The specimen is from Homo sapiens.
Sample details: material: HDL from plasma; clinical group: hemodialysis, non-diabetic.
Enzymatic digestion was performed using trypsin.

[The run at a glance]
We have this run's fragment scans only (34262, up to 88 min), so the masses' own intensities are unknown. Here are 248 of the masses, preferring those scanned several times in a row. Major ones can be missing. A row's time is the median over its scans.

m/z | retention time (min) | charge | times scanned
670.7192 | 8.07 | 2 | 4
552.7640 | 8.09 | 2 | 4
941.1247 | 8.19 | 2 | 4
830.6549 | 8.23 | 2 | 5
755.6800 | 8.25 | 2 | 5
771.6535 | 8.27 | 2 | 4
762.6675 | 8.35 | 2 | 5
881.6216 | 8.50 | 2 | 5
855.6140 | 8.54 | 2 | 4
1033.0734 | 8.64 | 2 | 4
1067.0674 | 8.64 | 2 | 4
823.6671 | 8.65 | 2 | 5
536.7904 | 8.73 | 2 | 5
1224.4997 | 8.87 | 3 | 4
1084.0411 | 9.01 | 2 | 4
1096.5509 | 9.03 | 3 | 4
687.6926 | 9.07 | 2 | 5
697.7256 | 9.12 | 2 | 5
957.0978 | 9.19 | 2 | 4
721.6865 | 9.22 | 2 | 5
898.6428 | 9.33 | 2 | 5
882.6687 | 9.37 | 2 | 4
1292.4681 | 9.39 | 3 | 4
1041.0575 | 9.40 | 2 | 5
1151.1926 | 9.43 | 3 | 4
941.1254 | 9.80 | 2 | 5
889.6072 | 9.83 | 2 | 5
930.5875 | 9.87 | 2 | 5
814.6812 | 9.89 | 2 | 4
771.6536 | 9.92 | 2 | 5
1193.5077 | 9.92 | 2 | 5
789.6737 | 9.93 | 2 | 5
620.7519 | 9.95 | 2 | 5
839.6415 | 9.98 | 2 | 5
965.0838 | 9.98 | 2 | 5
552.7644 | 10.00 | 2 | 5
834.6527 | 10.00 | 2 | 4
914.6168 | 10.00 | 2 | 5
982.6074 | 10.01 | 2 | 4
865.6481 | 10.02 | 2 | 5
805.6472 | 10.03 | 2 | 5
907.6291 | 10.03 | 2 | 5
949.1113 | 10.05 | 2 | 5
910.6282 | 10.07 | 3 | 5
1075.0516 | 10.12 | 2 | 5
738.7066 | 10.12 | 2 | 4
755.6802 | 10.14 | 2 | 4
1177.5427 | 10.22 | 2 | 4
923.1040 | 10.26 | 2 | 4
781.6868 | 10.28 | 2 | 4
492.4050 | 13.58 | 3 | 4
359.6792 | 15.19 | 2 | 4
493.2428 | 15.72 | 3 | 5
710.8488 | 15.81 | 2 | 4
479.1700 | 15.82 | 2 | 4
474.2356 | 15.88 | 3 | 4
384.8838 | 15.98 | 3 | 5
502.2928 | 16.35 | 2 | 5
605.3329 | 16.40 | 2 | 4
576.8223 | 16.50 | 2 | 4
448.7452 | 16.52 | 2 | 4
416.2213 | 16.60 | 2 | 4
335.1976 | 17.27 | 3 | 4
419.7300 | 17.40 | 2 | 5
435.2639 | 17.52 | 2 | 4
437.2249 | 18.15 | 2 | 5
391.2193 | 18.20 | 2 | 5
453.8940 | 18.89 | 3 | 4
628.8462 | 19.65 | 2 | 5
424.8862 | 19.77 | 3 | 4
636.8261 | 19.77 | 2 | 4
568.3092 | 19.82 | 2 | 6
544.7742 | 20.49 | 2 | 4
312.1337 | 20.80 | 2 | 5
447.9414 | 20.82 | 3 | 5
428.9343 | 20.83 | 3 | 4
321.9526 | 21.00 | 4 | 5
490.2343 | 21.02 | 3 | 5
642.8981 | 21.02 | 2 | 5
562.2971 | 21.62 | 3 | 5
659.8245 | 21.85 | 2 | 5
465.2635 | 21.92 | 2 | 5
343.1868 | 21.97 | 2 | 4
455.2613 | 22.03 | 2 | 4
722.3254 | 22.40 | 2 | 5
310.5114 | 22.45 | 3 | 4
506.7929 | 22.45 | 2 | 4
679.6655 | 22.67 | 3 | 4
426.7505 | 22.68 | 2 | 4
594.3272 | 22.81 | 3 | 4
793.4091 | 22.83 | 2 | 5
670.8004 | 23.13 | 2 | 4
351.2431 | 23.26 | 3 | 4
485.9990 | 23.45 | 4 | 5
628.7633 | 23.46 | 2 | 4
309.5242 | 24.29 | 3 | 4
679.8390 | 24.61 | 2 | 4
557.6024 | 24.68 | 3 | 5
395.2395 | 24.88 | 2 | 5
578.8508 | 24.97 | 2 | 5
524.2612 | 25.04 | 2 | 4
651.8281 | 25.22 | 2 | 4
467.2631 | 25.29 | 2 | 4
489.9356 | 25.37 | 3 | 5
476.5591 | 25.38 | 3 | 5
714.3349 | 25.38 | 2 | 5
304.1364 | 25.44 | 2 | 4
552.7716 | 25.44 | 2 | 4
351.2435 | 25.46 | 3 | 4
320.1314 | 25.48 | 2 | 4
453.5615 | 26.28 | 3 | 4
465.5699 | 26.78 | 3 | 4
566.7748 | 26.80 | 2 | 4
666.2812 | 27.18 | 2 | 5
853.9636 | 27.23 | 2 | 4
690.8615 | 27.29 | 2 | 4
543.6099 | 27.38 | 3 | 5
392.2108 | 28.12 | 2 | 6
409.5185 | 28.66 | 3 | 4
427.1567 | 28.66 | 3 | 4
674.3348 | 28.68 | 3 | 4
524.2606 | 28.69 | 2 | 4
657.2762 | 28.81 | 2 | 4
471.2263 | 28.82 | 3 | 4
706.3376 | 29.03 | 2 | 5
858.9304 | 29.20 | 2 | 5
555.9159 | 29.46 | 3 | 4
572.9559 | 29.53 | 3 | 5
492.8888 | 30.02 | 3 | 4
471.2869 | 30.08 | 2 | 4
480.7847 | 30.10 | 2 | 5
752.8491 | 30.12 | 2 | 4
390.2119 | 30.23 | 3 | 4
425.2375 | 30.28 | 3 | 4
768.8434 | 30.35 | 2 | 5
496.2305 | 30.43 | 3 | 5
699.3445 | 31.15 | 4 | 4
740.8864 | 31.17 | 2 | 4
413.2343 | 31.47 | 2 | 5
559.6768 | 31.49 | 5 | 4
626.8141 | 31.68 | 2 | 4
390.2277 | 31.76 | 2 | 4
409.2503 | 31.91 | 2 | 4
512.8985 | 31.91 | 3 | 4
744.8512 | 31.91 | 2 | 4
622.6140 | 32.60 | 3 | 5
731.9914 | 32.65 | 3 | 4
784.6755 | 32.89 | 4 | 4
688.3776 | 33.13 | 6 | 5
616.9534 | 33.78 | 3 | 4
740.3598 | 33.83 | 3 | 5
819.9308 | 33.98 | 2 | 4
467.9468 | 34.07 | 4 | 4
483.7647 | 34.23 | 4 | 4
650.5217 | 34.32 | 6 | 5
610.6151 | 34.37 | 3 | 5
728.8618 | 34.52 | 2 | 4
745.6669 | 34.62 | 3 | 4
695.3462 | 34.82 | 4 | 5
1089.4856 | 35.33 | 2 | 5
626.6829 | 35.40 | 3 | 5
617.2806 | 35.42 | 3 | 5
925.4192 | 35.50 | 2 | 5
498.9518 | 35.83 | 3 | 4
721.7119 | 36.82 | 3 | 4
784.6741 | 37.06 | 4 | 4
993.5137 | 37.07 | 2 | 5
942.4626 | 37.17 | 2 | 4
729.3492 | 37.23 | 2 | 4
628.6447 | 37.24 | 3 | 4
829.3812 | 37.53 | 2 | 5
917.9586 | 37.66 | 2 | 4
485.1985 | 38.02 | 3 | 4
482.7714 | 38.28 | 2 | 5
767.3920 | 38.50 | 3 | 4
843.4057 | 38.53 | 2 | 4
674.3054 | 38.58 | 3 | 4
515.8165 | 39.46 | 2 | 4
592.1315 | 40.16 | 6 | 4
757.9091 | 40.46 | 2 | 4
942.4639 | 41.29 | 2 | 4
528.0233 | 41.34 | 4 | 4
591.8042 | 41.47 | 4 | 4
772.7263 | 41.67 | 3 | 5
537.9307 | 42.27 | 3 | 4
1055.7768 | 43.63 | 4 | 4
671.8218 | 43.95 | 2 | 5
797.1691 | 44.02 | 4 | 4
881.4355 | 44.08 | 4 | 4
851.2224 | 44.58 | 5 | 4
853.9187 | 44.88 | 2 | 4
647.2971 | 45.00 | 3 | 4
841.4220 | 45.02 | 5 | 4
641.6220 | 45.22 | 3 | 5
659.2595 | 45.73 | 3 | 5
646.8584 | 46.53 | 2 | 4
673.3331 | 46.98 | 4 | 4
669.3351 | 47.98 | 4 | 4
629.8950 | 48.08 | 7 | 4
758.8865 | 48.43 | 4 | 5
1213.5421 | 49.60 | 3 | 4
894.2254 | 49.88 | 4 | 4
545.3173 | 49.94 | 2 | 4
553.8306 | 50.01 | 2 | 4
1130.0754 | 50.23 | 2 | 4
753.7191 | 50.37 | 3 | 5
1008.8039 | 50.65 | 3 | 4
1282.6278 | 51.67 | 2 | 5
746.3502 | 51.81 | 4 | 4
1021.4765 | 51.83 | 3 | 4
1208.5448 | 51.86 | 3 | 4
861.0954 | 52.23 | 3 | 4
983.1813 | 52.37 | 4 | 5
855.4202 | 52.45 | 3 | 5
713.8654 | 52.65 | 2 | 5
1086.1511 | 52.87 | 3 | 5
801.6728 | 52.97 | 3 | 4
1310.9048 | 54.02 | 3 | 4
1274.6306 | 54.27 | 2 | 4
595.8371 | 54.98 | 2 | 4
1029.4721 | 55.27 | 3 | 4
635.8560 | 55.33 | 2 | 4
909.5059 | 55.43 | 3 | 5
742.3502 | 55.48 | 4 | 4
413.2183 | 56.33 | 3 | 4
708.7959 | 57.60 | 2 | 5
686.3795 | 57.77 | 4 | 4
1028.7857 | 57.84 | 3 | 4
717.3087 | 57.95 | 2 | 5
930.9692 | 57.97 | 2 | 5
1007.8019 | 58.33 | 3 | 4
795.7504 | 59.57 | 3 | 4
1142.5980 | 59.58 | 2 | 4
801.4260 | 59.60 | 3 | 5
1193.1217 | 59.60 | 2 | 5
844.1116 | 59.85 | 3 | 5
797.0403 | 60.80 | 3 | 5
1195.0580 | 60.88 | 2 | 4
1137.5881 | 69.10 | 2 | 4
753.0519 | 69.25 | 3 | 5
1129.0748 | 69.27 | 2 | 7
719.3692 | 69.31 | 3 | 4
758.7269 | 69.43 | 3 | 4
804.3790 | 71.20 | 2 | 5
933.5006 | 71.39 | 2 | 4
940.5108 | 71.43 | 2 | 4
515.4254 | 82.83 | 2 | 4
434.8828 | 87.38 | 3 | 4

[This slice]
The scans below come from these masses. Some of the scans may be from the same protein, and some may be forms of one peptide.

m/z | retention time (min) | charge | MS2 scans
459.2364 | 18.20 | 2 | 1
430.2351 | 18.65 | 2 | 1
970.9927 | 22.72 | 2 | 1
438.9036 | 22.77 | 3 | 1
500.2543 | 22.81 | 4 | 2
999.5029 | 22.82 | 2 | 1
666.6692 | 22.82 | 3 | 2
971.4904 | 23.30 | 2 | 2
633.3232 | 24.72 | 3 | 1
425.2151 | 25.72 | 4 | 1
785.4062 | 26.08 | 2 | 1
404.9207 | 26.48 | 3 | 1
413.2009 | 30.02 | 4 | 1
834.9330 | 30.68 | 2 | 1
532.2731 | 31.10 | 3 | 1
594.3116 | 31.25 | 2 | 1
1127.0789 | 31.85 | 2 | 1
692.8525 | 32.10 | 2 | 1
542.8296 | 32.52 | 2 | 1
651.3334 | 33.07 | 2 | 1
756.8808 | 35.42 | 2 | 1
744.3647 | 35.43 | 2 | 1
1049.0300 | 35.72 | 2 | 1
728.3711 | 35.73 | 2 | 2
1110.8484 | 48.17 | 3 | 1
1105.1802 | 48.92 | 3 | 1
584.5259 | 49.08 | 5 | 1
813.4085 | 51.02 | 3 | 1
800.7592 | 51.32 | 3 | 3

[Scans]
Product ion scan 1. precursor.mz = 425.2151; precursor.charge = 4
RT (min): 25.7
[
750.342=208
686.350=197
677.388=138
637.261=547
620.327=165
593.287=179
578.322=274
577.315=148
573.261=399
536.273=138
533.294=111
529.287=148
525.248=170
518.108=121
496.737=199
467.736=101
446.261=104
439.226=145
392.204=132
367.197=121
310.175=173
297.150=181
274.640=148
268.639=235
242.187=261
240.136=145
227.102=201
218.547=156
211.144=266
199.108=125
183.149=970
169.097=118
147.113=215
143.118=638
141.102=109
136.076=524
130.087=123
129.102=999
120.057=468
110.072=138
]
Candidate peptides:
1) DPNH(cam)FRPAGLPEKY 20%
2) (cam)-DPNHFRPAGLPEKY 10%
3) other 70%
The doubt is over which residue is modified.
Protein: Serum amyloid A-2 protein (SAA2, P0DJI9) (or a close relative), if the peptide is right
Annotated peaks (first sequence):
* 310.175 = y(2)+
* 536.273 = y(4)+
* 268.639 = y(4)++
* 686.350 = y(11)++
* 496.737 = b(8)++
* 525.248 = b(9)++
* 110.072 = imm(H)
* 136.076 = imm(Y)

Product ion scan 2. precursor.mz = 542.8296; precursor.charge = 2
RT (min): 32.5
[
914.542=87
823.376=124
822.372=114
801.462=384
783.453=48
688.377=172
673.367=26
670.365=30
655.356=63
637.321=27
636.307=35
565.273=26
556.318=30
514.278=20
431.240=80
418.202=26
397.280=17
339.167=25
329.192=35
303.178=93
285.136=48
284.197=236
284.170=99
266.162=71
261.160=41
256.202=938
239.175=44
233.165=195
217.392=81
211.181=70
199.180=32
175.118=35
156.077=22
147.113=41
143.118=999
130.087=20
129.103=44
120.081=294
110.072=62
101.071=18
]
Candidate peptides:
1) (cam)-LLIGTVFHK 45%
2) (cam)-ILIGTVFHK 45%
3) other 10%
The I/L forms fit the peaks equally well.
Protein: Serum paraoxonase/arylesterase 1 (PON1, P27169) (or a close relative)
Annotated peaks (first sequence):
* 147.113 = y(1)+
* 284.170 = y(2)+
* 431.240 = y(3)+
* 688.377 = y(6)+
* 801.462 = y(7)+
* 914.542 = y(8)+
* 284.197 = b(2)+
* 397.280 = b(3)+
* 129.103 = y(1)-H2O+
* 130.087 = y(1)-NH3+
* 266.162 = y(2)-H2O+
* 670.365 = y(6)-H2O+
* 783.453 = y(7)-H2O+
* 143.118 = a(1)+
* 256.202 = a(2)+
* 285.136 = internal FH
* 110.072 = imm(H)
* 120.081 = imm(F)

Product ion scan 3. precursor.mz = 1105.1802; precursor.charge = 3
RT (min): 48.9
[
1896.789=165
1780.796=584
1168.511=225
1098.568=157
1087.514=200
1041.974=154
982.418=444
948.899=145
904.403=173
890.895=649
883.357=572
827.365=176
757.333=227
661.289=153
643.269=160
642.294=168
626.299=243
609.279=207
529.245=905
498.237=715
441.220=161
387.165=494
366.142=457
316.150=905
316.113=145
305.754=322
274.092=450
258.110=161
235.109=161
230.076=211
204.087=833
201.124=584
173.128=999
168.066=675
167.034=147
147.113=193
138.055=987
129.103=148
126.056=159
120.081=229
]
Candidate peptides:
1) SLDFNTLVDNISVDPETGDLWVGC(cam)HPN(-nh3)GMK 35%
2) other 65%
Protein: Serum paraoxonase/arylesterase 1 (PON1, P27169), if the peptide is right
Annotated peaks:
* 147.113 = y(1)+
* 529.245 = y(5)+
* 883.357 = y(8)+
* 982.418 = y(9)+
* 1168.511 = y(10)+
* 1780.796 = y(16)+
* 890.895 = y(16)++
* 201.124 = b(2)+
* 316.150 = b(3)+
* 129.103 = y(1)-H2O+
* 661.289 = b(6)-NH3+
* 173.128 = a(2)+
* 230.076 = internal DN
* 120.081 = imm(F)

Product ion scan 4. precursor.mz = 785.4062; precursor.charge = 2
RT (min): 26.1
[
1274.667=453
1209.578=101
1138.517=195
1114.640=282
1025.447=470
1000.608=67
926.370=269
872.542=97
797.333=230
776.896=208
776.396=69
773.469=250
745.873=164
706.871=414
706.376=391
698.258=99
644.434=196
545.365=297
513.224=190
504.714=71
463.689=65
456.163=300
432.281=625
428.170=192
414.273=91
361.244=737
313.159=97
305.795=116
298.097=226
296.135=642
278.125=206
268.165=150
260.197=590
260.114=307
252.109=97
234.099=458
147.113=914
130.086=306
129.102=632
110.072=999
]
Candidate peptides:
1) GTHC(cam)NQVEVIATLK 99%
Protein: Platelet basic protein (PPBP, P02775)
Annotated peaks:
* 147.113 = y(1)+
* 260.197 = y(2)+
* 361.244 = y(3)+
* 432.281 = y(4)+
* 545.365 = y(5)+
* 644.434 = y(6)+
* 773.469 = y(7)+
* 872.542 = y(8)+
* 1000.608 = y(9)+
* 1114.640 = y(10)+
* 1274.667 = y(11)+
* 706.376 = y(12)++
* 296.135 = b(3)+
* 456.163 = b(4)+
* 698.258 = b(6)+
* 797.333 = b(7)+
* 926.370 = b(8)+
* 463.689 = b(8)++
* 1025.447 = b(9)+
* 513.224 = b(9)++
* 1138.517 = b(10)+
* 1209.578 = b(11)+
* 129.102 = y(1)-H2O+
* 130.086 = y(1)-NH3+
* 414.273 = y(4)-H2O+
* 278.125 = b(3)-H2O+
* 504.714 = b(9)-NH3++
* 428.170 = a(4)+
* 776.396 = parent-H2O++
* 776.896 = parent-NH3++
* 298.097 = internal HC(cam)
* 110.072 = imm(H)

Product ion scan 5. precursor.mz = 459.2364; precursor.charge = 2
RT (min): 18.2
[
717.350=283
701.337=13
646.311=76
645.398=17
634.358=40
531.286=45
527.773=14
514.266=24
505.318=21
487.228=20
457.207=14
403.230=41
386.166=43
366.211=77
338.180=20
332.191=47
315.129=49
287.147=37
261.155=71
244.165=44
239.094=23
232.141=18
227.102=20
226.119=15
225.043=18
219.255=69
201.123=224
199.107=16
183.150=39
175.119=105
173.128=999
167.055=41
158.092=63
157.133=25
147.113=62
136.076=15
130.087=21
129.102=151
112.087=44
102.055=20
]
Candidate peptides:
1) SLADQAANK 99%
Protein: Serum amyloid A-2 protein (SAA2, P0DJI9)
Annotated peaks:
* 147.113 = y(1)+
* 261.155 = y(2)+
* 332.191 = y(3)+
* 403.230 = y(4)+
* 531.286 = y(5)+
* 646.311 = y(6)+
* 717.350 = y(7)+
* 201.123 = b(2)+
* 129.102 = y(1)-H2O+
* 130.087 = y(1)-NH3+
* 514.266 = y(5)-NH3+
* 173.128 = a(2)+
* 244.165 = a(3)+
* 315.129 = internal ADQ
* 386.166 = internal ADQA

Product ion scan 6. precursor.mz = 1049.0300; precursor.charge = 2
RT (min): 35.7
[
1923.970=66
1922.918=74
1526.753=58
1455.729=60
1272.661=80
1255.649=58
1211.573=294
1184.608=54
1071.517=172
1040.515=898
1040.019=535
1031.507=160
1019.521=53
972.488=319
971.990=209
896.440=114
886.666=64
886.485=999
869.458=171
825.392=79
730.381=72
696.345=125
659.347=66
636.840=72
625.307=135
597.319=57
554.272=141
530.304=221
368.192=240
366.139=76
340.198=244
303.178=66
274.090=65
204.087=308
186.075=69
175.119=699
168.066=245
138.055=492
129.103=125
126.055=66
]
Candidate peptides:
1) GPGGAWAAEVISN(deam)ARENIQR 90%
Protein: Serum amyloid A-2 protein (SAA2, P0DJI9)
Annotated peaks:
* 175.119 = y(1)+
* 303.178 = y(2)+
* 530.304 = y(4)+
* 659.347 = y(5)+
* 886.485 = y(7)+
* 971.990 = y(18)++
* 1211.573 = b(13)+
* 1922.918 = b(19)+
* 869.458 = y(7)-NH3+
* 1071.517 = y(9)-NH3+
* 1184.608 = y(10)-NH3+
* 1040.019 = parent-H2O++
* 1040.515 = parent-NH3++
* 972.488 = y(18)++ isotope

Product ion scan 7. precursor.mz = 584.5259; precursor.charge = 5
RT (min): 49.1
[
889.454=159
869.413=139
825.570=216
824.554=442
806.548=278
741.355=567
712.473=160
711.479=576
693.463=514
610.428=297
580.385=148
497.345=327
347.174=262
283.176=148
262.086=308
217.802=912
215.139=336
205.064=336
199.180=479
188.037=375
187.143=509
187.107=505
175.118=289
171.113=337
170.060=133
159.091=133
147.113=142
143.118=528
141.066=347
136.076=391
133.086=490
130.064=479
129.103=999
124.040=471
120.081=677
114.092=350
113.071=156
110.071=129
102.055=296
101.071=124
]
Candidate peptides:
1) AKLIALTLLGM(ox)GLALFRNHQSSYQTR 90%
Protein: Serum paraoxonase/arylesterase 1 (PON1, P27169)
Annotated peaks:
* 175.118 = y(1)+
* 741.355 = y(6)+
* 869.413 = y(7)+
* 889.454 = y(15)++
* 497.345 = b(5)+
* 610.428 = b(6)+
* 711.479 = b(7)+
* 824.554 = b(8)+
* 693.463 = b(7)-H2O+
* 806.548 = b(8)-H2O+
* 262.086 = internal GM(ox)G
* 101.071 = imm(Q)
* 110.071 = imm(H)
* 120.081 = imm(F)
* 136.076 = imm(Y)

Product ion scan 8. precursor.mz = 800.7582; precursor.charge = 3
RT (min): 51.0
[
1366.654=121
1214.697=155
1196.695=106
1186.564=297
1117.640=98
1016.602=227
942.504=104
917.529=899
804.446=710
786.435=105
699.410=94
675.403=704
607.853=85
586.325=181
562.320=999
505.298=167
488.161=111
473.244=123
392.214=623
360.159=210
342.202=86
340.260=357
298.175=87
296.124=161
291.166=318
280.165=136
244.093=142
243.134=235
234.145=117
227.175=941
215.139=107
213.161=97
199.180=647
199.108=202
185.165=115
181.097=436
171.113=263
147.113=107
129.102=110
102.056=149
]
Candidate peptides:
1) ILLMDLNEEDPTVLELGITGSK 99%
Protein: Serum paraoxonase/arylesterase 1 (PON1, P27169)
Annotated peaks:
* 147.113 = y(1)+
* 234.145 = y(2)+
* 291.166 = y(3)+
* 392.214 = y(4)+
* 505.298 = y(5)+
* 562.320 = y(6)+
* 675.403 = y(7)+
* 804.446 = y(8)+
* 917.529 = y(9)+
* 1016.602 = y(10)+
* 1117.640 = y(11)+
* 1214.697 = y(12)+
* 607.853 = y(12)++
* 227.175 = b(2)+
* 340.260 = b(3)+
* 586.325 = b(5)+
* 699.410 = b(6)+
* 942.504 = b(8)+
* 1186.564 = b(10)+
* 129.102 = y(1)-H2O+
* 786.435 = y(8)-H2O+
* 1196.695 = y(12)-H2O+
* 1366.654 = b(12)-H2O+
* 199.180 = a(2)+
* 171.113 = internal LG
* 181.097 = internal PT-H2O
* 185.165 = internal VL-CO
* 199.108 = internal PT
* 213.161 = internal VL
* 215.139 = internal IT
* 243.134 = internal LE
* 244.093 = internal NE
* 280.165 = internal PTV-H2O
* 298.175 = internal PTV
* 342.202 = internal VLE
* 360.159 = internal LMD
* 473.244 = internal LLMD
* 488.161 = internal NEED
* 102.056 = imm(E)

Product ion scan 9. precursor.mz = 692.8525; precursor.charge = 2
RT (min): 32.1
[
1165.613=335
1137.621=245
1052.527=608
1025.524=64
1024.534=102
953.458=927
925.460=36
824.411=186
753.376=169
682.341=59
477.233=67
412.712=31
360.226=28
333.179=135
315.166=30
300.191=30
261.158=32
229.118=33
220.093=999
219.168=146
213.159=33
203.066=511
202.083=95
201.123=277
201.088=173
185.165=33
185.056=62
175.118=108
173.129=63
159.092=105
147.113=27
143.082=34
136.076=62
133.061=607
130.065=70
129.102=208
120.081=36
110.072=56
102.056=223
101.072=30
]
Candidate peptides:
1) RGPGGAWAAEVISN 99%
Protein: Serum amyloid A-2 protein (SAA2, P0DJI9)
Annotated peaks:
* 133.061 = y(1)+
* 220.093 = y(2)+
* 333.179 = y(3)+
* 682.341 = b(7)+
* 753.376 = b(8)+
* 824.411 = b(9)+
* 412.712 = b(9)++
* 953.458 = b(10)+
* 477.233 = b(10)++
* 1052.527 = b(11)+
* 1165.613 = b(12)+
* 202.083 = y(2)-H2O+
* 203.066 = y(2)-NH3+
* 315.166 = y(3)-H2O+
* 925.460 = a(10)+
* 1024.534 = a(11)+
* 1137.621 = a(12)+
* 143.082 = internal AA
* 173.129 = internal IS-CO
* 185.165 = internal VI-CO
* 201.088 = internal AE
* 201.123 = internal IS
* 213.159 = internal VI
* 229.118 = internal EV
* 300.191 = internal VIS
* 102.056 = imm(E)
* 159.092 = imm(W)

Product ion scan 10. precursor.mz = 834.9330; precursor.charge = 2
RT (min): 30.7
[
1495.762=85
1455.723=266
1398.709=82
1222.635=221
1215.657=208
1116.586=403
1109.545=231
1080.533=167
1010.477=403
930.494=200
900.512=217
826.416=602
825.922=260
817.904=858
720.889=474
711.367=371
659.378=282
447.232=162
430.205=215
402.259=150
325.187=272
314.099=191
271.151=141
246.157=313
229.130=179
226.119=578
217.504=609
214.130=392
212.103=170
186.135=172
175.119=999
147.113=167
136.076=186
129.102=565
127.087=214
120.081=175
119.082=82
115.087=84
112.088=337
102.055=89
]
Candidate peptides:
1) (cam)-RGPGGAWAAEVISNAR 90%
Protein: Serum amyloid A-2 protein (SAA2, P0DJI9)
Annotated peaks:
* 175.119 = y(1)+
* 246.157 = y(2)+
* 447.232 = y(4)+
* 659.378 = y(6)+
* 930.494 = y(9)+
* 1116.586 = y(10)+
* 1398.709 = y(14)+
* 1455.723 = y(15)+
* 214.130 = b(1)+
* 271.151 = b(2)+
* 1010.477 = b(10)+
* 1109.545 = b(11)+
* 1222.635 = b(12)+
* 229.130 = y(2)-NH3+
* 430.205 = y(4)-NH3+
* 186.135 = a(1)+
* 825.922 = parent-H2O++
* 826.416 = parent-NH3++
* 212.103 = internal GPG
* 102.055 = imm(E)
* 112.088 = imm(R-NH3)

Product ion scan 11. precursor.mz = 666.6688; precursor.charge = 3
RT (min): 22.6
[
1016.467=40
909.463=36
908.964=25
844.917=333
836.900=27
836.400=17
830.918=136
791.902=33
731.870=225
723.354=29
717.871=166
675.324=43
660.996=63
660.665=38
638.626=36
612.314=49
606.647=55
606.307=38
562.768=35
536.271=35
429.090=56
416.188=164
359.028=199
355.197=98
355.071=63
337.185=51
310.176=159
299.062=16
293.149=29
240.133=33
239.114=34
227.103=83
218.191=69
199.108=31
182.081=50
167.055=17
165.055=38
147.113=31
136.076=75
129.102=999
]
Candidate peptides:
1) SGRDPNH(cam)FRPAGLPEKY 35%
2) other 65%
Protein: Serum amyloid A-2 protein (SAA2, P0DJI9), if the peptide is right
Annotated peaks:
* 182.081 = y(1)+
* 310.176 = y(2)+
* 536.271 = y(4)+
* 791.902 = y(13)++
* 416.188 = b(4)+
* 562.768 = b(9)++
* 675.324 = b(12)++
* 731.870 = b(13)++
* 844.917 = b(15)++
* 908.964 = b(16)++
* 293.149 = y(2)-NH3+
* 723.354 = b(13)-NH3++
* 836.400 = b(15)-NH3++
* 660.665 = parent-H2O+++
* 660.996 = parent-NH3+++
* 337.185 = internal PEK-H2O
* 355.197 = internal PEK
* 136.076 = imm(Y)
* 836.900 = b(15)-NH3++ isotope
* 909.463 = b(16)++ isotope

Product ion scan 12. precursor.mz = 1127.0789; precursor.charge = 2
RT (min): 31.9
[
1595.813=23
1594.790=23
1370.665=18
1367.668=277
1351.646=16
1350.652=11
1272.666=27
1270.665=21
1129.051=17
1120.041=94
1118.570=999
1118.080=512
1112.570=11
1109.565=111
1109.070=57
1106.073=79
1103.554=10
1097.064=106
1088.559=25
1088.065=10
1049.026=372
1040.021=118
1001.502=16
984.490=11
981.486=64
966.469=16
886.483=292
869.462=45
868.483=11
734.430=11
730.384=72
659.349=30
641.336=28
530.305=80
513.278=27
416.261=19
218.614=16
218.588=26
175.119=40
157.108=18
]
Compared with scan 6, the neutral mass is about 156.10 Da heavier. The peaks in common include that scan's y(1)+, y(4)+, y(5)+ and y(7)+. Moved by the same mass: that scan's b(13)+ to 1367.668 (b(14)+ here).
Candidate peptides:
1) RGPGGAWAAEVISN(deam)ARENIQR 90%
Protein: Serum amyloid A-2 protein (SAA2, P0DJI9)
Annotated peaks:
* 175.119 = y(1)+
* 416.261 = y(3)+
* 530.305 = y(4)+
* 659.349 = y(5)+
* 886.483 = y(7)+
* 1001.502 = y(8)+
* 1049.026 = y(20)++
* 1367.668 = b(14)+
* 1594.790 = b(16)+
* 1040.021 = b(20)++
* 157.108 = y(1)-H2O+
* 513.278 = y(4)-NH3+
* 641.336 = y(5)-H2O+
* 868.483 = y(7)-H2O+
* 869.462 = y(7)-NH3+
* 984.490 = y(8)-NH3+
* 1350.652 = b(14)-NH3+
* 1118.080 = parent-H2O++
* 1118.570 = parent-NH3++
* 1351.646 = b(14)-NH3+ isotope

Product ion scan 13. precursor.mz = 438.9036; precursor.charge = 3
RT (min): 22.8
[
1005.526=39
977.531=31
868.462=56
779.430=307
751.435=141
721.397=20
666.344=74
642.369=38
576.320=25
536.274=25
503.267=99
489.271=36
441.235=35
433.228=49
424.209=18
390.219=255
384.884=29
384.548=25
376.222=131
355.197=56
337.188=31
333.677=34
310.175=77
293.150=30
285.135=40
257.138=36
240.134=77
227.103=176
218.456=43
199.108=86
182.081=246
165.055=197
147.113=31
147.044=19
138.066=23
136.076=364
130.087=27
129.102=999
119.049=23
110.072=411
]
Candidate peptides:
1) HFRPAGLPEKY 99%
Protein: Serum amyloid A-2 protein (SAA2, P0DJI9) (or a close relative)
Annotated peaks:
* 182.081 = y(1)+
* 310.175 = y(2)+
* 536.274 = y(4)+
* 285.135 = b(2)+
* 441.235 = b(3)+
* 666.344 = b(6)+
* 333.677 = b(6)++
* 779.430 = b(7)+
* 390.219 = b(7)++
* 1005.526 = b(9)+
* 503.267 = b(9)++
* 293.150 = y(2)-NH3+
* 424.209 = b(3)-NH3+
* 257.138 = a(2)+
* 751.435 = a(7)+
* 977.531 = a(9)+
* 433.228 = parent-NH3+++
* 199.108 = internal PE-CO
* 227.103 = internal PE
* 337.188 = internal PEK-H2O
* 355.197 = internal PEK
* 110.072 = imm(H)
* 136.076 = imm(Y)

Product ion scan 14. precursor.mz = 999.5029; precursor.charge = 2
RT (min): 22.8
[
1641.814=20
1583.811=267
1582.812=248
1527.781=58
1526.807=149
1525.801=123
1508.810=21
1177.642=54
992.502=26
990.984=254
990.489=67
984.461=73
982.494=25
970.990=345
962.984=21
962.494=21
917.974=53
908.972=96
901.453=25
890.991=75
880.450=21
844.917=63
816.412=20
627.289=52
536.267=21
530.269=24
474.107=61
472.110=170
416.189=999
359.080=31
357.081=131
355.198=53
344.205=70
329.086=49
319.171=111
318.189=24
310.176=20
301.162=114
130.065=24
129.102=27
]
Candidate peptides:
1) SGRDPNH(cam)FRPAGLPEKY 40%
2) other 60%
Protein: Serum amyloid A-2 protein (SAA2, P0DJI9), if the peptide is right
Annotated peaks:
* 310.176 = y(2)+
* 536.267 = y(4)+
* 1177.642 = y(10)+
* 1582.812 = y(13)+
* 301.162 = b(3)+
* 416.189 = b(4)+
* 627.289 = b(6)+
* 844.917 = b(15)++
* 908.972 = b(16)++
* 990.489 = parent-H2O++
* 990.984 = parent-NH3++
* 355.198 = internal PEK
* 1583.811 = y(13)+ isotope

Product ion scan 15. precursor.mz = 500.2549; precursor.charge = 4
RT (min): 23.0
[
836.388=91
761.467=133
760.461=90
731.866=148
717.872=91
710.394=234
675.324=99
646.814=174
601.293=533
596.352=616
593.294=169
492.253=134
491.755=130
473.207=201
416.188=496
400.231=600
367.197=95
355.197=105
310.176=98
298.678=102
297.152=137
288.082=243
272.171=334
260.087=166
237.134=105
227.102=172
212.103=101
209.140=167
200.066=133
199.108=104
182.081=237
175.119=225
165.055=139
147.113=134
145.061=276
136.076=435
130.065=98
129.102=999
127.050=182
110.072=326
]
Candidate peptides:
1) SGRDPNHFRPAGLPEK(cam)Y 15%
2) SGRDPNHFRPAGLPE(cam)KY 10%
3) SGRDPNH(cam)FRPAGLPEKY 5%
4) other 70%
The doubt is over which residue is modified.
Protein: Serum amyloid A-2 protein (SAA2, P0DJI9), if the peptide is right
Annotated peaks (first sequence):
* 182.081 = y(1)+
* 367.197 = y(2)+
* 593.294 = y(4)+
* 297.152 = y(4)++
* 145.061 = b(2)+
* 416.188 = b(4)+
* 646.814 = b(12)++
* 127.050 = b(2)-H2O+
* 110.072 = imm(H)
* 136.076 = imm(Y)

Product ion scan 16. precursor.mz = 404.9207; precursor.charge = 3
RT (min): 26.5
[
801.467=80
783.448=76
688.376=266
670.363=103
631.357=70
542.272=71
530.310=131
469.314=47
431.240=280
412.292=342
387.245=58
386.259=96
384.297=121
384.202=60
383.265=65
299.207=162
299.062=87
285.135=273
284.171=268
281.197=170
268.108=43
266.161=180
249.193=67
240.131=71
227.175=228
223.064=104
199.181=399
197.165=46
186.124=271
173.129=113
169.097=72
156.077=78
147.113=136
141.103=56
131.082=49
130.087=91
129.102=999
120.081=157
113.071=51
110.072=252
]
Candidate peptides:
1) GKLLIGTVFHK 50%
2) GKILIGTVFHK 50%
The I/L forms fit the peaks equally well.
Protein: Serum paraoxonase/arylesterase 1 (PON1, P27169) (or a close relative)
Annotated peaks (first sequence):
* 147.113 = y(1)+
* 284.171 = y(2)+
* 431.240 = y(3)+
* 530.310 = y(4)+
* 631.357 = y(5)+
* 688.376 = y(6)+
* 801.467 = y(7)+
* 186.124 = b(2)+
* 299.207 = b(3)+
* 412.292 = b(4)+
* 129.102 = y(1)-H2O+
* 130.087 = y(1)-NH3+
* 266.161 = y(2)-H2O+
* 670.363 = y(6)-H2O+
* 783.448 = y(7)-H2O+
* 169.097 = b(2)-NH3+
* 281.197 = b(3)-H2O+
* 141.103 = b(3)-H2O++
* 384.297 = a(4)+
* 199.181 = internal LL-CO
* 227.175 = internal LL
* 285.135 = internal FH
* 384.202 = internal VFH
* 110.072 = imm(H)
* 120.081 = imm(F)

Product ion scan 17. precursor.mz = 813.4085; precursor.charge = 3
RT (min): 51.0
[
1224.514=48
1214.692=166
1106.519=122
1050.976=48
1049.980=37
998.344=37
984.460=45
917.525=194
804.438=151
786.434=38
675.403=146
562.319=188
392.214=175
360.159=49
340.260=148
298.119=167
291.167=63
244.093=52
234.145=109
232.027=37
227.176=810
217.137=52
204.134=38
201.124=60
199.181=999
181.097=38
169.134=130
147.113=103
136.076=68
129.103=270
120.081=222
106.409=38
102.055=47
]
Compared with scan 8, this peptide measures about 37.95 Da heavier. Recurring here: that scan's y(2)+, y(3)+, y(4)+, y(6)+, y(7)+, y(8)+, y(9)+ and y(12)+. Shifted by that mass: that scan's b(10)+ to 1224.514.
Candidate peptides:
1) ILLMDLNEEDPTVLELGITGSK with a potassium ion in place of a proton (+37.956 Da); the site is not settled 90%
Protein: Serum paraoxonase/arylesterase 1 (PON1, P27169)
Annotated peaks:
* 147.113 = y(1)+
* 234.145 = y(2)+
* 291.167 = y(3)+
* 392.214 = y(4)+
* 562.319 = y(6)+
* 675.403 = y(7)+
* 804.438 = y(8)+
* 917.525 = y(9)+
* 1214.692 = y(12)+
* 984.460 = y(18)++
* 1049.980 = y(19)++
* 1106.519 = y(20)++
* 227.176 = b(2)+
* 340.260 = b(3)+
* 1224.514 = b(10)+
* 129.103 = y(1)-H2O+
* 786.434 = y(8)-H2O+
* 199.181 = a(2)+
* 201.124 = internal TV
* 244.093 = internal NE
* 102.055 = imm(E)

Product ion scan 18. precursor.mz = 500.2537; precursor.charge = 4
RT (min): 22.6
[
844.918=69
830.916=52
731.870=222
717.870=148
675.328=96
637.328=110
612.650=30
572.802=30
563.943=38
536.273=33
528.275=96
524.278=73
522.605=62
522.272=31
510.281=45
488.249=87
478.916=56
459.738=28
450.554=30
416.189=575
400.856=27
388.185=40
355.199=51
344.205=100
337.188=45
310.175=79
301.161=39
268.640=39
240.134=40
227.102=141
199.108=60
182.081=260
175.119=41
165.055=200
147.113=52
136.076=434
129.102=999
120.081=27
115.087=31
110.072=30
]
Candidate peptides:
1) SGRDPNH(cam)FRPAGLPEKY 35%
2) other 65%
Protein: Serum amyloid A-2 protein (SAA2, P0DJI9), if the peptide is right
Annotated peaks:
* 182.081 = y(1)+
* 310.175 = y(2)+
* 536.273 = y(4)+
* 268.640 = y(4)++
* 528.275 = y(13)+++
* 301.161 = b(3)+
* 416.189 = b(4)+
* 675.328 = b(12)++
* 450.554 = b(12)+++
* 731.870 = b(13)++
* 488.249 = b(13)+++
* 844.918 = b(15)++
* 199.108 = internal PE-CO
* 227.102 = internal PE
* 337.188 = internal PEK-H2O
* 355.199 = internal PEK
* 110.072 = imm(H)
* 120.081 = imm(F)
* 136.076 = imm(Y)

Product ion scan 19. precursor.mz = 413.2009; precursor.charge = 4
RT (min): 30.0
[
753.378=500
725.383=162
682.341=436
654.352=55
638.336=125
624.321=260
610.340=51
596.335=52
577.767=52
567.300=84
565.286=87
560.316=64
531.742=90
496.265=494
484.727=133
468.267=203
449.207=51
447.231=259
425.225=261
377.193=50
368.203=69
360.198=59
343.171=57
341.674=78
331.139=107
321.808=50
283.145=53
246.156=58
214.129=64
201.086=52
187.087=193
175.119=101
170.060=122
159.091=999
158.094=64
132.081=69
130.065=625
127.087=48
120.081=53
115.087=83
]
Compared with scan 10, this peptide measures about 19.08 Da lighter. The peaks in common include scan 10's y(1)+, y(2)+ and y(4)+.
Candidate peptides:
1) RGPGGAWAAEVISNAR + a calcium ion in place of two protons (+37.947 Da) (site open) 90%
Protein: Serum amyloid A-2 protein (SAA2, P0DJI9)
Annotated peaks:
* 175.119 = y(1)+
* 246.156 = y(2)+
* 360.198 = y(3)+
* 447.231 = y(4)+
* 560.316 = y(5)+
* 449.207 = y(8)++
* 484.727 = y(9)++
* 577.767 = y(10)++
* 214.129 = b(2)+
* 368.203 = b(4)+
* 425.225 = b(5)+
* 496.265 = b(6)+
* 682.341 = b(7)+
* 341.674 = b(7)++
* 753.378 = b(8)+
* 377.193 = b(8)++
* 158.094 = y(1)-NH3+
* 343.171 = y(3)-NH3+
* 468.267 = a(6)+
* 725.383 = a(8)+
* 159.091 = imm(W)

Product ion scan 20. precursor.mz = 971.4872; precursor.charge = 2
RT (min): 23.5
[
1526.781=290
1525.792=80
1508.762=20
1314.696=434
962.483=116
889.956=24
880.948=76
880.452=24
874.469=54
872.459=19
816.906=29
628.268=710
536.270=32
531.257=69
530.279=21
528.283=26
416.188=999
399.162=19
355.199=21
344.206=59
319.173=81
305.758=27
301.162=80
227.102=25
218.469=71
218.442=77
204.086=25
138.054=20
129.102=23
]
Candidate peptides:
1) SGRDPN(deam)HFRPAGLPEKY 90%
Protein: Serum amyloid A-2 protein (SAA2, P0DJI9)
Annotated peaks:
* 536.270 = y(4)+
* 874.469 = y(8)+
* 1314.696 = y(11)+
* 1526.781 = y(13)+
* 301.162 = b(3)+
* 416.188 = b(4)+
* 628.268 = b(6)+
* 816.906 = b(15)++
* 880.948 = b(16)++
* 1508.762 = y(13)-H2O+
* 399.162 = b(4)-NH3+
* 962.483 = parent-H2O++
* 227.102 = internal PE
* 355.199 = internal PEK

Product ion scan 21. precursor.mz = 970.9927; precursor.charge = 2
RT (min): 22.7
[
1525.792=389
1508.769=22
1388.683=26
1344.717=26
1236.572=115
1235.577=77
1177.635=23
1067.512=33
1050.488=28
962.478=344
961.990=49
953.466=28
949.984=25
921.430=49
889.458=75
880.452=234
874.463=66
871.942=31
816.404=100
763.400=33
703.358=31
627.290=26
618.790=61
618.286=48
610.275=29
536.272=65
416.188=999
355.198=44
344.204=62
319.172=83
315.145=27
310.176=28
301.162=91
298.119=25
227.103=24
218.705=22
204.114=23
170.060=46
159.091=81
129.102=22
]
Relative to scan 20, the neutral mass is about 0.99 Da lighter. Shared peaks include scan 20's b(3)+, b(4)+, y(4)+ and y(8)+. Moved by the same mass, divided by the ion's charge: scan 20's b(6)+ to 627.290, b(15)++ to 816.404, b(16)++ to 880.452, y(13)+ to 1525.792.
Candidate peptides:
1) SGRDPNHFRPAGLPEKY 99%
Protein: Serum amyloid A-2 protein (SAA2, P0DJI9)
Annotated peaks:
* 310.176 = y(2)+
* 536.272 = y(4)+
* 874.463 = y(8)+
* 1177.635 = y(10)+
* 1525.792 = y(13)+
* 763.400 = y(13)++
* 301.162 = b(3)+
* 416.188 = b(4)+
* 627.290 = b(6)+
* 1067.512 = b(9)+
* 703.358 = b(13)++
* 816.404 = b(15)++
* 880.452 = b(16)++
* 1508.769 = y(13)-NH3+
* 1050.488 = b(9)-NH3+
* 1388.683 = b(13)-NH3+
* 871.942 = b(16)-NH3++
* 961.990 = parent-H2O++
* 962.478 = parent-NH3++
* 227.103 = internal PE
* 355.198 = internal PEK

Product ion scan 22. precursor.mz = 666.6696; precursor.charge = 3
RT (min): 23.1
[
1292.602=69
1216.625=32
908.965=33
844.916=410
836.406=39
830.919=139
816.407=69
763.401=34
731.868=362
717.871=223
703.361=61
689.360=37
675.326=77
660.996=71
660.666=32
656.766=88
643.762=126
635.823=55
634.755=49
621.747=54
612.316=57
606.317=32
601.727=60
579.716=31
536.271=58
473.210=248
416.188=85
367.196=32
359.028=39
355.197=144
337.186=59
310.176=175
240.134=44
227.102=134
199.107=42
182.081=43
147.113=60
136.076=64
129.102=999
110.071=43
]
Candidate peptides:
1) (cam)-SGRDPNHFRPAGLPEKY 20%
2) SGRD(cam)PNHFRPAGLPEKY 10%
3) other 70%
The doubt is over which residue is modified.
Protein: Serum amyloid A-2 protein (SAA2, P0DJI9), if the peptide is right
Annotated peaks (first sequence):
* 182.081 = y(1)+
* 310.176 = y(2)+
* 536.271 = y(4)+
* 763.401 = y(13)++
* 473.210 = b(4)+
* 675.326 = b(12)++
* 731.868 = b(13)++
* 844.916 = b(15)++
* 908.965 = b(16)++
* 836.406 = b(15)-NH3++
* 660.666 = parent-H2O+++
* 660.996 = parent-NH3+++
* 337.186 = internal PEK-H2O
* 355.197 = internal PEK
* 110.071 = imm(H)
* 136.076 = imm(Y)

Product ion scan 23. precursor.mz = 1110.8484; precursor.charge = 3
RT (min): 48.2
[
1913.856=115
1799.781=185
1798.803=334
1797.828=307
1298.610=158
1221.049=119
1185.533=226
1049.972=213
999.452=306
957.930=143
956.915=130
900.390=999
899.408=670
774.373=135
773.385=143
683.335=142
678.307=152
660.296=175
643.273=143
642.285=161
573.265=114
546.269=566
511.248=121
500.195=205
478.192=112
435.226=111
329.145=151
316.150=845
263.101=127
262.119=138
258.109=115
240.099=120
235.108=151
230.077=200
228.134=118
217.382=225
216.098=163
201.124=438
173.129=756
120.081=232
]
Candidate peptides:
1) SLDFNTLVDNISVDPETGDLWVGC(cam)HPNGMK 90%
Protein: Serum paraoxonase/arylesterase 1 (PON1, P27169)
Annotated peaks:
* 546.269 = y(5)+
* 683.335 = y(6)+
* 900.390 = y(8)+
* 999.452 = y(9)+
* 1185.533 = y(10)+
* 1298.610 = y(11)+
* 1797.828 = y(16)+
* 899.408 = y(16)++
* 956.915 = y(17)++
* 1049.972 = y(19)++
* 1221.049 = y(22)++
* 201.124 = b(2)+
* 316.150 = b(3)+
* 678.307 = b(6)+
* 660.296 = b(6)-H2O+
* 773.385 = b(7)-H2O+
* 774.373 = b(7)-NH3+
* 173.129 = a(2)+
* 216.098 = internal NT
* 228.134 = internal NI
* 230.077 = internal DN
* 235.108 = internal DF-CO
* 262.119 = internal FN
* 263.101 = internal DF
* 329.145 = internal VDN
* 478.192 = internal DFNT
* 120.081 = imm(F)

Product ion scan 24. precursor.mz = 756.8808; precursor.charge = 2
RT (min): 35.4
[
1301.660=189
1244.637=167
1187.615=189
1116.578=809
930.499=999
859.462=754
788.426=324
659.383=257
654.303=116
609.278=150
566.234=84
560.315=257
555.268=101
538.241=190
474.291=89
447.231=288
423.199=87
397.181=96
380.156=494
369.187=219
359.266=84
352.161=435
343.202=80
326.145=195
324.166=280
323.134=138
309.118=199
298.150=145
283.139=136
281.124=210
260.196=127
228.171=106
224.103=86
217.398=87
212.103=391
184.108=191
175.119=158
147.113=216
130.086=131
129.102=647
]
Candidate peptides:
1) (cam)-GPGGAWAAEVISNAR 30%
2) other 70%
Protein: Serum amyloid A-2 protein (SAA2, P0DJI9), if the peptide is right
Annotated peaks:
* 175.119 = y(1)+
* 447.231 = y(4)+
* 560.315 = y(5)+
* 659.383 = y(6)+
* 788.426 = y(7)+
* 859.462 = y(8)+
* 930.499 = y(9)+
* 1116.578 = y(10)+
* 1187.615 = y(11)+
* 1244.637 = y(12)+
* 1301.660 = y(13)+
* 212.103 = b(2)+
* 326.145 = b(4)+
* 397.181 = b(5)+
* 654.303 = b(7)+
* 184.108 = a(2)+
* 298.150 = a(4)+
* 369.187 = a(5)+
* 283.139 = internal PGGA

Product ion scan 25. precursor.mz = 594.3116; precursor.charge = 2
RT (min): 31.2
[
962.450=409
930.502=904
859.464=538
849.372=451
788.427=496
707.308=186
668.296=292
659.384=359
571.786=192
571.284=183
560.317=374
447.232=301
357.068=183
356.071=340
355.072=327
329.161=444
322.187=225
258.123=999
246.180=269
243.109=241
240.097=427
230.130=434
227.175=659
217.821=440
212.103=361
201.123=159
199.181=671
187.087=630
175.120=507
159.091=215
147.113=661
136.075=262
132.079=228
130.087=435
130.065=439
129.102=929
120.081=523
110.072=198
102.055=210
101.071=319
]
Against scan 10, this peptide measures about 481.24 Da lighter. The peaks in common include scan 10's y(1)+, y(4)+, y(6)+ and y(9)+.
Candidate peptides:
1) AWAAEVISNAR 99%
Protein: Serum amyloid A-2 protein (SAA2, P0DJI9)
Annotated peaks:
* 175.120 = y(1)+
* 447.232 = y(4)+
* 560.317 = y(5)+
* 659.384 = y(6)+
* 788.427 = y(7)+
* 859.464 = y(8)+
* 930.502 = y(9)+
* 258.123 = b(2)+
* 329.161 = b(3)+
* 230.130 = a(2)+
* 102.055 = imm(E)
* 159.091 = imm(W)

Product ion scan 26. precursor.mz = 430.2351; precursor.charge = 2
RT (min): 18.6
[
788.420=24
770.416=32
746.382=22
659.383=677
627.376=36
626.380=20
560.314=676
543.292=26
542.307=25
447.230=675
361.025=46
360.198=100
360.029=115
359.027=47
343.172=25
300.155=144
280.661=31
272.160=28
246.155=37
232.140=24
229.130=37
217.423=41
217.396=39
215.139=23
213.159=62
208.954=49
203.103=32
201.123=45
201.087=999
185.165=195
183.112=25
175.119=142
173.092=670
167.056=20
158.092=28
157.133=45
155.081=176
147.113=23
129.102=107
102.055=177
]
Against scan 25, this peptide measures about 328.15 Da lighter. The peaks in common include scan 25's y(1)+, y(4)+, y(5)+, y(6)+ and y(7)+.
Candidate peptides:
1) AEVISNAR 99%
Protein: Serum amyloid A-2 protein (SAA2, P0DJI9)
Annotated peaks:
* 175.119 = y(1)+
* 246.155 = y(2)+
* 360.198 = y(3)+
* 447.230 = y(4)+
* 560.314 = y(5)+
* 280.661 = y(5)++
* 659.383 = y(6)+
* 788.420 = y(7)+
* 201.087 = b(2)+
* 300.155 = b(3)+
* 158.092 = y(1)-NH3+
* 229.130 = y(2)-NH3+
* 343.172 = y(3)-NH3+
* 542.307 = y(5)-H2O+
* 543.292 = y(5)-NH3+
* 770.416 = y(7)-H2O+
* 173.092 = a(2)+
* 272.160 = a(3)+
* 183.112 = internal IS-H2O
* 185.165 = internal VI-CO
* 201.123 = internal IS
* 213.159 = internal VI
* 102.055 = imm(E)

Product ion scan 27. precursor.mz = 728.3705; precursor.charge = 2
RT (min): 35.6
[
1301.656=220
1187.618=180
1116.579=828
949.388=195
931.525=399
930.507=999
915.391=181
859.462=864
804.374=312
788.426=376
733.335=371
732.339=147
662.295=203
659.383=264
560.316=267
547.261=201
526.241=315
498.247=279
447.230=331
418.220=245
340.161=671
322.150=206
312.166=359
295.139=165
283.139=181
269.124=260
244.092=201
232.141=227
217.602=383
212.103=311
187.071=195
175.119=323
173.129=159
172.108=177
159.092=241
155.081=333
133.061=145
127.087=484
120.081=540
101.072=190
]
Against scan 10, the neutral mass is about 213.12 Da lighter. Recurring here: that scan's y(1)+, y(4)+, y(6)+, y(9)+ and y(10)+.
Candidate peptides:
1) GPGGAWAAEVISNAR 99%
Protein: Serum amyloid A-2 protein (SAA2, P0DJI9)
Annotated peaks:
* 175.119 = y(1)+
* 447.230 = y(4)+
* 560.316 = y(5)+
* 659.383 = y(6)+
* 788.426 = y(7)+
* 859.462 = y(8)+
* 930.507 = y(9)+
* 1116.579 = y(10)+
* 1187.618 = y(11)+
* 1301.656 = y(13)+
* 155.081 = b(2)+
* 212.103 = b(3)+
* 269.124 = b(4)+
* 340.161 = b(5)+
* 526.241 = b(6)+
* 322.150 = b(5)-H2O+
* 127.087 = a(2)+
* 312.166 = a(5)+
* 498.247 = a(6)+
* 283.139 = internal PGGA
* 159.092 = imm(W)

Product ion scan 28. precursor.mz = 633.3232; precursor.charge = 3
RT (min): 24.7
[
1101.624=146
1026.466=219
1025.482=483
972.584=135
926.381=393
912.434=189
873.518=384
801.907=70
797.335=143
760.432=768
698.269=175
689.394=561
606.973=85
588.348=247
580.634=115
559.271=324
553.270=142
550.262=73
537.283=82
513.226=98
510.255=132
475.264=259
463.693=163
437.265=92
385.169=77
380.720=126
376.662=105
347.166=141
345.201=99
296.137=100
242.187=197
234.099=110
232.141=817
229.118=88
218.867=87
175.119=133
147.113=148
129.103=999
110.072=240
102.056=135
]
Compared with scan 4, this peptide measures about 328.15 Da heavier. Shared peaks include scan 4's b(3)+, b(6)+, b(7)+, b(8)+, b(8)++ and b(9)++. Moved by the same mass: that scan's y(1)+ to 475.264 (y(4)+ here), y(2)+ to 588.348 (y(5)+ here), y(3)+ to 689.394 (y(6)+ here), y(4)+ to 760.432 (y(7)+ here), y(5)+ to 873.518 (y(8)+ here).
Candidate peptides:
1) GTHC(cam)NQVEVIATLKDGR 99%
Protein: Platelet basic protein (PPBP, P02775)
Annotated peaks:
* 175.119 = y(1)+
* 232.141 = y(2)+
* 347.166 = y(3)+
* 475.264 = y(4)+
* 588.348 = y(5)+
* 689.394 = y(6)+
* 345.201 = y(6)++
* 760.432 = y(7)+
* 380.720 = y(7)++
* 873.518 = y(8)+
* 437.265 = y(8)++
* 972.584 = y(9)+
* 1101.624 = y(10)+
* 580.634 = y(15)+++
* 296.137 = b(3)+
* 698.269 = b(6)+
* 797.335 = b(7)+
* 926.381 = b(8)+
* 463.693 = b(8)++
* 513.226 = b(9)++
* 229.118 = internal VE
* 242.187 = internal LK
* 102.056 = imm(E)
* 110.072 = imm(H)

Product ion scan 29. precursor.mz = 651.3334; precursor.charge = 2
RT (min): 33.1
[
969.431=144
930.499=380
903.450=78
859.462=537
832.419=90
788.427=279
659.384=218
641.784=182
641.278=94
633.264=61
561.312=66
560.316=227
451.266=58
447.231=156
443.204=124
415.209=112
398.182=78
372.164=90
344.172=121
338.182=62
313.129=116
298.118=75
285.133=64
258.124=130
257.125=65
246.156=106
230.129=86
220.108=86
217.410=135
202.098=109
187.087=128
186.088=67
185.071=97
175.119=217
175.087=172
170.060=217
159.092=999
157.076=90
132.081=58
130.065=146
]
Compared with scan 25, this peptide measures about 114.04 Da heavier. Recurring here: scan 25's y(1)+, y(4)+, y(5)+, y(6)+, y(7)+, y(8)+ and y(9)+. Moved by the same mass: that scan's b(2)+ to 372.164 (b(4)+ here), b(3)+ to 443.204 (b(5)+ here).
Candidate peptides:
1) GGAWAAEVISNAR 99%
Protein: Serum amyloid A-2 protein (SAA2, P0DJI9)
Annotated peaks:
* 175.119 = y(1)+
* 246.156 = y(2)+
* 447.231 = y(4)+
* 560.316 = y(5)+
* 659.384 = y(6)+
* 788.427 = y(7)+
* 859.462 = y(8)+
* 930.499 = y(9)+
* 186.088 = b(3)+
* 372.164 = b(4)+
* 443.204 = b(5)+
* 344.172 = a(4)+
* 415.209 = a(5)+
* 230.129 = internal AW-CO
* 258.124 = internal AW
* 159.092 = imm(W)

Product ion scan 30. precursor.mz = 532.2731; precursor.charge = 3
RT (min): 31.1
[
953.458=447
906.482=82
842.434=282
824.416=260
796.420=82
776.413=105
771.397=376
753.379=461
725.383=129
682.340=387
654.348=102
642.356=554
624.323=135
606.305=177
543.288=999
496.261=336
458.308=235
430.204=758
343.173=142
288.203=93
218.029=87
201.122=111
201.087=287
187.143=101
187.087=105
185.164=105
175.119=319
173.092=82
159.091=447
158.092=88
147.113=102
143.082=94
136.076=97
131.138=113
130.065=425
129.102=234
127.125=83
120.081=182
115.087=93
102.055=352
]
Relative to scan 19, the neutral mass is about 54.98 Da lighter. Recurring here: scan 19's b(6)+, b(7)+, b(8)+ and y(1)+.
Candidate peptides:
1) RGPGGAWAAEVISN(-nh3)AR 70%
2) other 30%
Protein: Serum amyloid A-2 protein (SAA2, P0DJI9), if the peptide is right
Annotated peaks:
* 175.119 = y(1)+
* 343.173 = y(3)+
* 430.204 = y(4)+
* 543.288 = y(5)+
* 642.356 = y(6)+
* 771.397 = y(7)+
* 842.434 = y(8)+
* 496.261 = b(6)+
* 682.340 = b(7)+
* 753.379 = b(8)+
* 824.416 = b(9)+
* 953.458 = b(10)+
* 158.092 = y(1)-NH3+
* 654.348 = a(7)+
* 725.383 = a(8)+
* 796.420 = a(9)+
* 115.087 = internal AA-CO
* 143.082 = internal AA
* 173.092 = internal AE-CO
* 201.087 = internal AE
* 201.122 = internal IS
* 102.055 = imm(E)
* 159.091 = imm(W)

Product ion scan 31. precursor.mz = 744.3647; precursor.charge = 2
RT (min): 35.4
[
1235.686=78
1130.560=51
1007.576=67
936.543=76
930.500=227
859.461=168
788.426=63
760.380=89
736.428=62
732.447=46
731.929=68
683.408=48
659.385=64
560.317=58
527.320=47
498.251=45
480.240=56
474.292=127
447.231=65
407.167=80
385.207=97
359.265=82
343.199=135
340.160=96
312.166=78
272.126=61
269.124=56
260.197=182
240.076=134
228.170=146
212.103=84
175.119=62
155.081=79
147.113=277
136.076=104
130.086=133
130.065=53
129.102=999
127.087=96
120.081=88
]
Against scan 27, this peptide measures about 31.99 Da heavier. Shared peaks include scan 27's b(5)+, y(1)+, y(4)+, y(5)+, y(6)+, y(7)+, y(8)+ and y(9)+.
Candidate peptides:
1) GPGGAW(diox)AAEVISNAR 90%
Protein: Serum amyloid A-2 protein (SAA2, P0DJI9)
Annotated peaks:
* 175.119 = y(1)+
* 447.231 = y(4)+
* 560.317 = y(5)+
* 659.385 = y(6)+
* 788.426 = y(7)+
* 859.461 = y(8)+
* 930.500 = y(9)+
* 155.081 = b(2)+
* 212.103 = b(3)+
* 269.124 = b(4)+
* 340.160 = b(5)+
* 1130.560 = y(10)-H2O+
* 127.087 = a(2)+
* 312.166 = a(5)+
* 272.126 = internal AAE

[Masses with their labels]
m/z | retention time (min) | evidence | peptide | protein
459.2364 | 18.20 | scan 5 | SLADQAANK | SAA2
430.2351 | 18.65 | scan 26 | AEVISNAR | SAA2
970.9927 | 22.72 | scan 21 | SGRDPNHFRPAGLPEKY | SAA2
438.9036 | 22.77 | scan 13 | HFRPAGLPEKY | SAA2 (or a close relative)
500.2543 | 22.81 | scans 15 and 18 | SGRDPNH(cam)FRPAGLPEKY (only a guess) | SAA2, if the peptide is right
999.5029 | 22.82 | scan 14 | SGRDPNH(cam)FRPAGLPEKY (only a guess) | SAA2, if the peptide is right
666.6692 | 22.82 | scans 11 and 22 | SGRDPNH(cam)FRPAGLPEKY (only a guess) | SAA2, if the peptide is right
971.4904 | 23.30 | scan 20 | SGRDPN(deam)HFRPAGLPEKY | SAA2
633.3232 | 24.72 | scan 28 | GTHC(cam)NQVEVIATLKDGR | PPBP
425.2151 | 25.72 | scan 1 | DPNH(cam)FRPAGLPEKY (only a guess) | SAA2 (or a close relative), if the peptide is right
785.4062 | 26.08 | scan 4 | GTHC(cam)NQVEVIATLK | PPBP
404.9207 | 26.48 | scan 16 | GKLLIGTVFHK (I or L uncertain) | PON1 (or a close relative)
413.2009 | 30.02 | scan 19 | RGPGGAWAAEVISNAR + a calcium ion in place of two protons (+37.947 Da) (site open) | SAA2
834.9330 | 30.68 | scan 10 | (cam)-RGPGGAWAAEVISNAR | SAA2
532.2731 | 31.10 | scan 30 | RGPGGAWAAEVISN(-nh3)AR (uncertain) | SAA2, if the peptide is right
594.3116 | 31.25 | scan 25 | AWAAEVISNAR | SAA2
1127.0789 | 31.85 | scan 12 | RGPGGAWAAEVISN(deam)ARENIQR | SAA2
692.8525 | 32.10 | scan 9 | RGPGGAWAAEVISN | SAA2
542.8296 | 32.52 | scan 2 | (cam)-LLIGTVFHK (I or L uncertain) | PON1 (or a close relative)
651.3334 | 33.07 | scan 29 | GGAWAAEVISNAR | SAA2
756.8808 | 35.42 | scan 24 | (cam)-GPGGAWAAEVISNAR (only a guess) | SAA2, if the peptide is right
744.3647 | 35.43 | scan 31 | GPGGAW(diox)AAEVISNAR | SAA2
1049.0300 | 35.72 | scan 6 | GPGGAWAAEVISN(deam)ARENIQR | SAA2
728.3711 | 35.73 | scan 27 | GPGGAWAAEVISNAR | SAA2
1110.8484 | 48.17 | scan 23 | SLDFNTLVDNISVDPETGDLWVGC(cam)HPNGMK | PON1
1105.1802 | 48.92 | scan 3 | SLDFNTLVDNISVDPETGDLWVGC(cam)HPN(-nh3)GMK (only a guess) | PON1, if the peptide is right
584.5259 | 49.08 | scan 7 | AKLIALTLLGM(ox)GLALFRNHQSSYQTR | PON1
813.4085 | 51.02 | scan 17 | ILLMDLNEEDPTVLELGITGSK and a potassium ion in place of a proton (+37.956 Da), position not fixed by the fragments | PON1
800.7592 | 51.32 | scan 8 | ILLMDLNEEDPTVLELGITGSK | PON1

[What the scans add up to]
- Scans 2, 7, 8, 16, 17 and 23: 5 peptides of Serum paraoxonase/arylesterase 1 (PON1, P27169). These scans cover residues 2-27, 85-106, 261-290 and 339-349 of its 355 residues. 2 of the peptides could also come from a close relative. Scan 3 may belong here too.
- Scans 4 and 28: 2 peptides of Platelet basic protein (PPBP, P02775). These scans cover residues 86-102 of its 128 residues.
- Scans 5, 6, 9, 10, 12, 13, 19, 20, 21, 25, 26, 27, 29 and 31: 11 peptides of Serum amyloid A-2 protein (SAA2, P0DJI9). These scans cover residues 65-85, 94-102 and 106-122 of its 122 residues. 1 of the peptides could also come from a close relative. Scans 1, 11, 14, 15, 18, 22, 24 and 30 may belong here too.